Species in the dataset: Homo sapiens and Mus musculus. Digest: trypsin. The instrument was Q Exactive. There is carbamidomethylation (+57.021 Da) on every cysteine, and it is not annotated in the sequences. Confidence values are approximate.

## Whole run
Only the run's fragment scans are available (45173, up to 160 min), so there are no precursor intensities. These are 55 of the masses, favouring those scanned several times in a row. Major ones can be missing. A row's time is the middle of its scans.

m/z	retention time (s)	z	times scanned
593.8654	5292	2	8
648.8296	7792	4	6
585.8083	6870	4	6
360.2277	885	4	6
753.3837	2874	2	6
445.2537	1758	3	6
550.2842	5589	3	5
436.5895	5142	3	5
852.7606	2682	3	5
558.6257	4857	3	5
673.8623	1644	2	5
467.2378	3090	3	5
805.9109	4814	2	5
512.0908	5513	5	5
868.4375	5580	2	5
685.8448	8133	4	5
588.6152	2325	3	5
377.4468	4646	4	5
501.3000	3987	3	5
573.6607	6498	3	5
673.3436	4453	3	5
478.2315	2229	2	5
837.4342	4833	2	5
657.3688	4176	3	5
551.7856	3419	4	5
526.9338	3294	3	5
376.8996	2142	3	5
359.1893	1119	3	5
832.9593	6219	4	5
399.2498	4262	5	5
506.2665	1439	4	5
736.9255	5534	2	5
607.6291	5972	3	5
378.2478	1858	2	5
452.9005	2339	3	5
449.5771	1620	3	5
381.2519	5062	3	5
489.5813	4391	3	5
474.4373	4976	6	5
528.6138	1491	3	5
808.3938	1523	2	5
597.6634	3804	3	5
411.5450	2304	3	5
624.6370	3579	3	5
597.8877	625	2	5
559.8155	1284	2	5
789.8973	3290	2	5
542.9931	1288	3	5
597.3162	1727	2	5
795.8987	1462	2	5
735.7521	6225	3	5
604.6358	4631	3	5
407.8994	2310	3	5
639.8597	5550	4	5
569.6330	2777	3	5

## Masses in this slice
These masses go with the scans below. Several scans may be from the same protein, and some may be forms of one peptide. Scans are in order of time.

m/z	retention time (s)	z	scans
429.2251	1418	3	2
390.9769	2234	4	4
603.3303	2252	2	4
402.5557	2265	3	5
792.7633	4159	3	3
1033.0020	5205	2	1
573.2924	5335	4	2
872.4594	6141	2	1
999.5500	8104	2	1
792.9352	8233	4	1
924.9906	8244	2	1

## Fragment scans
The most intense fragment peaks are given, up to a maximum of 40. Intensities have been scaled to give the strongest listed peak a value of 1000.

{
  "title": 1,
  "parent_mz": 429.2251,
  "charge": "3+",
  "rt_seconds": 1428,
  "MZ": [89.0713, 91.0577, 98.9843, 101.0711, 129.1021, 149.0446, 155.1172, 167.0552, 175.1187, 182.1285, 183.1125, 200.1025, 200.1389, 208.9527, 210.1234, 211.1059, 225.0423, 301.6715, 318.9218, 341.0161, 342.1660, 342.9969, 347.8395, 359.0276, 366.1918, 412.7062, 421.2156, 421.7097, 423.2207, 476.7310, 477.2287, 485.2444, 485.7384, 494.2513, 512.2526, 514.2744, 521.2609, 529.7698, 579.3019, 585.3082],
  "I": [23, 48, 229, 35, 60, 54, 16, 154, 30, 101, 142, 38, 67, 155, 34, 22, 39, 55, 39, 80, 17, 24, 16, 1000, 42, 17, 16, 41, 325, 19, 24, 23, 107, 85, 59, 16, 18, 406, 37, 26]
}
Fragment matches: y(1) +R at 175.1187, y(5)(2+) at 301.6715, y(6)(2+) +E at 366.1918, y(8)(2+) +QQ at 494.2513, y(9)(2+) +A at 529.7698, y(10)(2+) +V at 579.3019, y(4)-NH3 at 514.2744, y(5)-NH3 at 585.3082, y(7)-H2O(2+) at 421.2156, y(7)-NH3(2+) at 421.7097, y(8)-H2O(2+) at 485.2444, y(8)-NH3(2+) at 485.7384, y(9)-NH3(2+) at 521.2609, b(2)-H2O at 210.1234, b(2)-NH3 at 211.1059, a(1) at 101.0711, a(2) at 200.1389, parent-H2O(3+) at 423.2207
Sequence: QVAQQEAERAR [high]
Source protein: Prohibitin 1 (PHB1, P35232)

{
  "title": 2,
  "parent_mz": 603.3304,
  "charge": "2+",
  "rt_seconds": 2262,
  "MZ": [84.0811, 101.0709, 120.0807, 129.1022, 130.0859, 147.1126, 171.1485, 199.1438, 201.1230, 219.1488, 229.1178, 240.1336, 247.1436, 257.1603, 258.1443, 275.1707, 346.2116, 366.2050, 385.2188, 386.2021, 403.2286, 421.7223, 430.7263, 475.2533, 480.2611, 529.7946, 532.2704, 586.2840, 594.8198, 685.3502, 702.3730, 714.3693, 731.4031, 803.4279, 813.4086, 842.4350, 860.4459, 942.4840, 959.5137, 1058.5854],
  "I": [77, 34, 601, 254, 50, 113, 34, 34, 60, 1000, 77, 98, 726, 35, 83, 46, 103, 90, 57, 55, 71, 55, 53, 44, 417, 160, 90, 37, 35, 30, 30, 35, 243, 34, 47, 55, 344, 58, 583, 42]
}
Fragment matches: y(1) +K at 147.1126, y(2) +Q at 275.1707, y(3) +Q at 403.2286, y(4) +E at 532.2704, y(6) +KA at 731.4031, y(6)(2+) at 366.2050, y(7) +E at 860.4459, y(7)(2+) at 430.7263, y(8) +V at 959.5137, y(8)(2+) at 480.2611, y(9) +V at 1058.5854, y(9)(2+) at 529.7946, b(2) +FV at 247.1436, b(3) +V at 346.2116, b(4) +E at 475.2533, b(7) +KAE at 803.4279, y(1)-H2O at 129.1022, y(1)-NH3 at 130.0859, y(2)-H2O at 257.1603, y(2)-NH3 at 258.1443, y(3)-H2O at 385.2188, y(3)-NH3 at 386.2021, y(5)-NH3 at 586.2840, y(6)-NH3 at 714.3693, y(7)-H2O at 842.4350, y(7)-H2O(2+) at 421.7223, y(8)-NH3 at 942.4840, a(2) at 219.1488, parent-NH3(2+) at 594.8198, int(VV-CO) at 171.1485, int(VV) at 199.1438, int(VE-CO) at 201.1230, int(VE) at 229.1178, imm. K-NH3 at 84.0811, imm. Q at 101.0709, imm. F at 120.0807
Sequence: FVVEKAEQQK [high]
Source protein: Prohibitin 1 (PHB1, P35232)

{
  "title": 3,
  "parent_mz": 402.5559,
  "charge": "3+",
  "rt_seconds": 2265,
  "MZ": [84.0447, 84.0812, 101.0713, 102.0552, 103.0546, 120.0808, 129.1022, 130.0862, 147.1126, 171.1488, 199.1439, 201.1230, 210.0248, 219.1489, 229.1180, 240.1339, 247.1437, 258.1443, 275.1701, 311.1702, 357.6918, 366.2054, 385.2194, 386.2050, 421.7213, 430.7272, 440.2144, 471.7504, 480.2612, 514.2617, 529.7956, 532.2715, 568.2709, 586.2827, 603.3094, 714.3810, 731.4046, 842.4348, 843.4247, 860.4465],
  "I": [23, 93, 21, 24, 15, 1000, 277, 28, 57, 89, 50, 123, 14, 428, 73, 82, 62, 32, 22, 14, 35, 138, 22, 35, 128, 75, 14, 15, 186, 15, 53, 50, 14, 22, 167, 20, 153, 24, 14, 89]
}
The same neutral mass as scan 2, in a different charge state and at about the same time. Recurring here: that scan's y(2), y(4), y(6), y(6)(2+), y(7), y(7)(2+), y(8)(2+) and y(9)(2+).
Fragment matches: y(1) +K at 147.1126, y(2) +Q at 275.1701, y(4) +EQ at 532.2715, y(5) +A at 603.3094, y(6) +K at 731.4046, y(6)(2+) at 366.2054, y(7) +E at 860.4465, y(7)(2+) at 430.7272, y(8)(2+) +V at 480.2612, y(9)(2+) +V at 529.7956, b(2) +FV at 247.1437, y(1)-H2O at 129.1022, y(1)-NH3 at 130.0862, y(2)-NH3 at 258.1443, y(3)-H2O at 385.2194, y(3)-NH3 at 386.2050, y(4)-H2O at 514.2617, y(5)-NH3 at 586.2827, y(6)-NH3 at 714.3810, y(6)-NH3(2+) at 357.6918, y(7)-H2O at 842.4348, y(7)-NH3 at 843.4247, y(7)-H2O(2+) at 421.7213, y(8)-NH3(2+) at 471.7504, a(2) at 219.1489, int(VV-CO) at 171.1488, int(VV) at 199.1439, int(VE-CO) at 201.1230, int(VE) at 229.1180, imm. E-H2O at 84.0447, imm. K-NH3 at 84.0812, imm. Q at 101.0713, imm. E at 102.0552, imm. F at 120.0808
Sequence: FVVEKAEQQK [high]
Source protein: Prohibitin 1 (PHB1, P35232)

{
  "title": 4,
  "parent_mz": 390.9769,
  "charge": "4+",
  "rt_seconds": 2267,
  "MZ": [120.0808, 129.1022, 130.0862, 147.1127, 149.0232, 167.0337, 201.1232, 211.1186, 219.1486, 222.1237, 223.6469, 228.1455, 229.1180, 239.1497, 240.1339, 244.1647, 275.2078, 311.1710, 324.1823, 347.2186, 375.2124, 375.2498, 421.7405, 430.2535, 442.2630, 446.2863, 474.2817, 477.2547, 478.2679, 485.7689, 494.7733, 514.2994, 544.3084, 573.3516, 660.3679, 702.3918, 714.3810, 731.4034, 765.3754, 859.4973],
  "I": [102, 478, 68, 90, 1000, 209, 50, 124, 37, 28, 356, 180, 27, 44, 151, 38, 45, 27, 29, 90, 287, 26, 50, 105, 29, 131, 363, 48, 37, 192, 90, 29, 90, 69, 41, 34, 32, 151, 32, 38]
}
Fragment matches: y(1) +K at 147.1127, y(2) +K at 275.2078, y(5) +EQQ at 660.3679, y(6) +A at 731.4034, y(7) +K at 859.4973, y(7)(2+) at 430.2535, y(8)(2+) +E at 494.7733, y(9)(2+) +V at 544.3084, b(2) +AR at 228.1455, b(3) +F at 375.2124, b(4) +V at 474.2817, b(5) +V at 573.3516, b(6) +E at 702.3918, y(1)-H2O at 129.1022, y(1)-NH3 at 130.0862, y(4)-NH3 at 514.2994, y(6)-NH3 at 714.3810, y(7)-NH3(2+) at 421.7405, y(8)-H2O(2+) at 485.7689, b(2)-NH3 at 211.1186, b(8)-H2O(2+) at 442.2630, a(3) at 347.2186, a(4) at 446.2863, int(VE-CO) at 201.1232, int(VE) at 229.1180, imm. F at 120.0808
Sequence: ARFVVEKAEQQKK [high]
Source protein: Prohibitin 1 (PHB1, P35232)

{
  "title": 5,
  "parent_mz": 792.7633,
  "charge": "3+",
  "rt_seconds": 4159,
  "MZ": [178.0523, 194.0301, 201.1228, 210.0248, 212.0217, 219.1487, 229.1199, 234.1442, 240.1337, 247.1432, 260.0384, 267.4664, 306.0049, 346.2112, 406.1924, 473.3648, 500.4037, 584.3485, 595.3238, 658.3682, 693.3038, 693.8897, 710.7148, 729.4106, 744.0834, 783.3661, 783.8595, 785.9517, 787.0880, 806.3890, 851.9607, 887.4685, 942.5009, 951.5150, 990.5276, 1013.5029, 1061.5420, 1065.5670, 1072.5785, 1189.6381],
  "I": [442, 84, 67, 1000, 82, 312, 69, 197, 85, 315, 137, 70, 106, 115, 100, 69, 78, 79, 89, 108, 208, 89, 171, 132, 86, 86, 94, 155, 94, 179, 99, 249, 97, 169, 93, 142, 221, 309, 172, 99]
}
Against scan 2, the neutral mass is about 1170.62 Da heavier. The peaks in common include scan 2's b(2) and b(3). Moved by the same mass, divided by the ion's charge: that scan's y(6)(2+) to 951.5150 (y(18)(2+) here), y(8)(2+) to 1065.5670 (y(20)(2+) here).
Fragment matches: y(2) +SK at 234.1442, y(4) +GD at 406.1924, y(7) +SAE at 693.3038, y(8) +I at 806.3890, y(11) +AAI at 1061.5420, y(12) +K at 1189.6381, y(12)(2+) at 595.3238, y(17)(2+) at 887.4685, y(18)(2+) +K at 951.5150, y(20)(2+) +VE at 1065.5670, y(20)(3+) at 710.7148, b(2) +FV at 247.1432, b(3) +V at 346.2112, b(11)(2+) at 658.3682, b(12)(2+) +A at 693.8897, b(13)(2+) +A at 729.4106, b(14)(2+) +I at 785.9517, a(2) at 219.1487, parent-NH3(3+) at 787.0880, int(IS) at 201.1228, int(VE) at 229.1199
Sequence: FVVEKAEQQKKAAIISAEGDSK [high]
Source protein: Prohibitin 1 (PHB1, P35232)

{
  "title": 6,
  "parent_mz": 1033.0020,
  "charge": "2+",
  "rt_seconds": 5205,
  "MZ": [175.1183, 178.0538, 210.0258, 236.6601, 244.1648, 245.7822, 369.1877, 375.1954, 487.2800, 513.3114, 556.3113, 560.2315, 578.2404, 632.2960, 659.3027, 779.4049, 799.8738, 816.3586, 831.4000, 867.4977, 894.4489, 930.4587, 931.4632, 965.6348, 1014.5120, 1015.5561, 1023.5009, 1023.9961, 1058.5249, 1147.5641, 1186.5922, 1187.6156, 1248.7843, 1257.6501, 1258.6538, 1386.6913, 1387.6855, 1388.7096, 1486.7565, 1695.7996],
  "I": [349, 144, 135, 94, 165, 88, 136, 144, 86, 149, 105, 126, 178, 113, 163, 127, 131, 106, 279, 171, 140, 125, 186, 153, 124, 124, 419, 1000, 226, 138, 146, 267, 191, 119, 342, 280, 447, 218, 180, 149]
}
Fragment matches: y(1) +R at 175.1183, y(3) +AE at 375.1954, y(5) +QE at 632.2960, y(7) +AQ at 831.4000, y(8) +V at 930.4587, y(10) +KQ(+0.98) at 1187.6156, y(11) +A at 1258.6538, y(12) +E at 1387.6855, y(13) +V at 1486.7565, y(14)(2+) +A at 779.4049, y(16)(2+) +TE at 894.4489, b(5) at 578.2404, b(5)-H2O at 560.2315, b(6)-H2O at 659.3027, parent-H2O(2+) at 1023.5009, parent-NH3(2+) at 1023.9961, y(8) iso1 at 931.4632
Sequence: EFTEAVEAKQ(+0.98)VAQQEAER isolated at M+1 [low] or EFTEAVEAKQVAQQEAER isolated at M+2 [low]
Source protein: Prohibitin 1 (PHB1, P35232)

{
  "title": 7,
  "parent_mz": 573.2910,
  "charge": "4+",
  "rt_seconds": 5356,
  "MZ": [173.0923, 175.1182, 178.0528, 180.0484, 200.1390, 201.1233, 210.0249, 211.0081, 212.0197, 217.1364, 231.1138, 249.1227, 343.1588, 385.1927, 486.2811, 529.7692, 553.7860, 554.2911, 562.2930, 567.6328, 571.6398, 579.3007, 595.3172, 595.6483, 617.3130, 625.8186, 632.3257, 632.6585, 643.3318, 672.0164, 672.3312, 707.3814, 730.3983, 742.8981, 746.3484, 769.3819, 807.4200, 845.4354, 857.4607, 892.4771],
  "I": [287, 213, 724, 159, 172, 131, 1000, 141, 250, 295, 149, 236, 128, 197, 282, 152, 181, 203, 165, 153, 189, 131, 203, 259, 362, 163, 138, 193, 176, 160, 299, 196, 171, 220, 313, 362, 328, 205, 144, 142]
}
Against scan 1, this peptide measures about 1004.48 Da heavier. Shared peaks include that scan's y(1), y(9)(2+) and y(10)(2+).
Fragment matches: y(1) +R at 175.1182, y(9)(2+) at 529.7692, y(10)(2+) +V at 579.3007, y(11)(2+) +Q at 643.3318, y(12)(2+) +K at 707.3814, y(13)(2+) +A at 742.8981, y(14)(2+) +E at 807.4200, y(15)(3+) +V at 571.6398, y(16)(2+) +A at 892.4771, y(16)(3+) at 595.3172, y(18)(3+) +TE at 672.0164, a(2) at 249.1227, y(16)(3+) iso1 at 595.6483
Sequence: EFTEAVEAKQVAQQEAERAR [high]
Source protein: Prohibitin 1 (PHB1, P35232)

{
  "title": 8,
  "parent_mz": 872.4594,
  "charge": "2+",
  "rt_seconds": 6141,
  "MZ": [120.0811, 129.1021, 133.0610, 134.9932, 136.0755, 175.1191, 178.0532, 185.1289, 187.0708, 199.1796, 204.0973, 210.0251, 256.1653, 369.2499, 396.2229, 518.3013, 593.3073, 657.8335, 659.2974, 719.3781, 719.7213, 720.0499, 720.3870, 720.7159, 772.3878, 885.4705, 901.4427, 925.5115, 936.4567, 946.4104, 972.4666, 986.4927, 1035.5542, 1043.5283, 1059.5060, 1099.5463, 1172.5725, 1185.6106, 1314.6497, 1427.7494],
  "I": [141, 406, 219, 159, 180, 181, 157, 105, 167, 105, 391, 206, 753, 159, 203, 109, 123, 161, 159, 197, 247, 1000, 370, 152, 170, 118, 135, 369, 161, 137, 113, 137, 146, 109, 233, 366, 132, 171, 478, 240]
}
Fragment matches: y(1) +N at 133.0610, y(2) +A at 204.0973, b(3) +AAI at 256.1653, b(4) +I at 369.2499, b(11) at 1043.5283, b(13) +AA at 1185.6106, b(13)(2+) at 593.3073, b(14) +E at 1314.6497, b(14)(2+) at 657.8335, b(15) +L at 1427.7494, y(2)-NH3 at 187.0708
Sequence: AAIISAEGDSKAAELIAN [fairly high]
Source protein: Prohibitin 1 (PHB1, P35232)

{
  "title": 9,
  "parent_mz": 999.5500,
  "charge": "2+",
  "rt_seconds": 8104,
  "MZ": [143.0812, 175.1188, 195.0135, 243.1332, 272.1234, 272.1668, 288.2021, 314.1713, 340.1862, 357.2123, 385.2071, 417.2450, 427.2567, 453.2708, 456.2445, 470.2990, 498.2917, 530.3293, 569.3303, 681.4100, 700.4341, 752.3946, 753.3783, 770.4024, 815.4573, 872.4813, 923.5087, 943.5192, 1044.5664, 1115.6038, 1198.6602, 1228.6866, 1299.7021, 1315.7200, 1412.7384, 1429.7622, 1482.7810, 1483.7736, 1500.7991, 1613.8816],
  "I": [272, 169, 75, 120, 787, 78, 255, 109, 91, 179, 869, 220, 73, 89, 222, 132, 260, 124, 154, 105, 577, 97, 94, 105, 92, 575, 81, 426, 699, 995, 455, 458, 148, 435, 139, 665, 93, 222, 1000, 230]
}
Fragment matches: y(1) +R at 175.1188, y(2) +L at 288.2021, y(3) +E at 417.2450, y(4) +I at 530.3293, y(6) +GL at 700.4341, y(7) +D at 815.4573, y(8) +G at 872.4813, y(9) +A at 943.5192, y(10) +T at 1044.5664, y(11) +A at 1115.6038, y(12) +L at 1228.6866, y(13) +S at 1315.7200, y(14) +N at 1429.7622, y(15) +A at 1500.7991, y(16) +I at 1613.8816, b(2) +AA at 143.0812, b(3) +E at 272.1234, b(4) +L at 385.2071, b(5) +I at 498.2917, b(6) +A at 569.3303, b(8) +NS at 770.4024, y(14)-NH3 at 1412.7384, y(15)-H2O at 1482.7810, y(15)-NH3 at 1483.7736, b(8)-H2O at 752.3946, b(8)-NH3 at 753.3783, a(4) at 357.2123, a(5) at 470.2990, int(EL) at 243.1332, int(AEL) at 314.1713, int(AELI) at 427.2567
Sequence: AAELIANSLATAGDGLIELR [high]
Source protein: Prohibitin 1 (PHB1, P35232)

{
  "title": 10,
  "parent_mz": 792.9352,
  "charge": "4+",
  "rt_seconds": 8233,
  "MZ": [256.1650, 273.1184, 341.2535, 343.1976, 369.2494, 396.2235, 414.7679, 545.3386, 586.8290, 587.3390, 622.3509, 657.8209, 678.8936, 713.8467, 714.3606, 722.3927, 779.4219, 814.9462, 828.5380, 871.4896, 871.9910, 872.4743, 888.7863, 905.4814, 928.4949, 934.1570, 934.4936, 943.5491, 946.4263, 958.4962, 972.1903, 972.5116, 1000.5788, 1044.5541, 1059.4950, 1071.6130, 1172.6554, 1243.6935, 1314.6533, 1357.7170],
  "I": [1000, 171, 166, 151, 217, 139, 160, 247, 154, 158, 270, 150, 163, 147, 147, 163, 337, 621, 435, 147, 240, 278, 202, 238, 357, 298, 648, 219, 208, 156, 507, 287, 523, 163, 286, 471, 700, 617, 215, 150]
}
Against scan 8, this peptide measures about 1424.81 Da heavier. Recurring here: scan 8's b(3), b(4), b(14) and b(14)(2+).
Fragment matches: y(4) at 545.3386, y(7) +GLI at 828.5380, y(7)(2+) at 414.7679, y(8) +D at 943.5491, y(9) +G at 1000.5788, y(10) +A at 1071.6130, y(11) +T at 1172.6554, y(11)(2+) at 586.8290, y(12) +A at 1243.6935, y(12)(2+) at 622.3509, y(13)(2+) +L at 678.8936, y(15)(2+) +NS at 779.4219, y(16)(2+) +A at 814.9462, y(17)(2+) +I at 871.4896, y(28)(3+) at 934.1570, b(3) +AAI at 256.1650, b(4) +I at 369.2494, b(14) at 1314.6533, b(14)(2+) at 657.8209, b(15)(2+) +L at 714.3606, a(4) at 341.2535, int(ANS) at 273.1184, y(17)(2+) iso1 at 871.9910, y(28)(3+) iso1 at 934.4936
Sequence: AAIISAEGDSKAAELIANSLATAGDGLIELRK [fairly high]
Source protein: Prohibitin 1 (PHB1, P35232)

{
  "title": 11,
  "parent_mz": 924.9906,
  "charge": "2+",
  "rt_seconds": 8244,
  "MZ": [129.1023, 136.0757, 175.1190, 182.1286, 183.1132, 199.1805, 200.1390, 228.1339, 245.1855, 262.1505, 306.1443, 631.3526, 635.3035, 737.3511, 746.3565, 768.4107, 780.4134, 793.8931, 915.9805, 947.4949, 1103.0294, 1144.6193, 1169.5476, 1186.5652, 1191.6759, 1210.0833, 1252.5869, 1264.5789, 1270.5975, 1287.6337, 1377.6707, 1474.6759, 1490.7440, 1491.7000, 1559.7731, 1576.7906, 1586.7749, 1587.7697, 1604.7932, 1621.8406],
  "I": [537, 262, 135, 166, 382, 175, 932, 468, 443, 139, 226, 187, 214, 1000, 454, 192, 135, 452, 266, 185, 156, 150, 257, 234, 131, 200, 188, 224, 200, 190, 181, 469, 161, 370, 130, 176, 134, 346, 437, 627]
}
Fragment matches: y(2) +IL at 245.1855, y(11) at 1191.6759, y(15) at 1621.8406, b(2) +QV at 228.1339, b(11) at 1186.5652, b(12) +T at 1287.6337, b(14) +FG at 1491.7000, b(14)(2+) at 746.3565, b(15) +L at 1604.7932, b(11)-NH3 at 1169.5476, b(12)-NH3 at 1270.5975, b(12)-H2O(2+) at 635.3035, b(14)-NH3 at 1474.6759, b(14)-H2O(2+) at 737.3511, b(15)-H2O at 1586.7749, b(15)-NH3 at 1587.7697, b(15)-H2O(2+) at 793.8931, a(2) at 200.1390, a(15) at 1576.7906, parent-H2O(2+) at 915.9805, int(TFG) at 306.1443
Sequence: QVSDDLTERAATFGLIL [fairly high]
Source protein: Prohibitin 1 (PHB1, P35232)

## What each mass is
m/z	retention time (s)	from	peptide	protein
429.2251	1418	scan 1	QVAQQEAERAR	PHB1
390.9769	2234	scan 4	ARFVVEKAEQQKK	PHB1
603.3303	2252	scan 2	FVVEKAEQQK	PHB1
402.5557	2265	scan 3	FVVEKAEQQK	PHB1
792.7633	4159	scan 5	FVVEKAEQQKKAAIISAEGDSK	PHB1
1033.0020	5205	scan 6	EFTEAVEAKQ(+0.98)VAQQEAER isolated at M+1 (uncertain)	PHB1
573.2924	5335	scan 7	EFTEAVEAKQVAQQEAERAR	PHB1
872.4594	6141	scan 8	AAIISAEGDSKAAELIAN	PHB1
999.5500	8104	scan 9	AAELIANSLATAGDGLIELR	PHB1
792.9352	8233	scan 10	AAIISAEGDSKAAELIANSLATAGDGLIELRK	PHB1
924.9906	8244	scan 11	QVSDDLTERAATFGLIL	PHB1

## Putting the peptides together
- Scans 1, 2, 3, 4, 5, 6, 7, 8, 9, 10 and 11: 10 peptides of Prohibitin 1 (PHB1, P35232). These scans cover residues 149-165 and 178-240 of its 272 residues.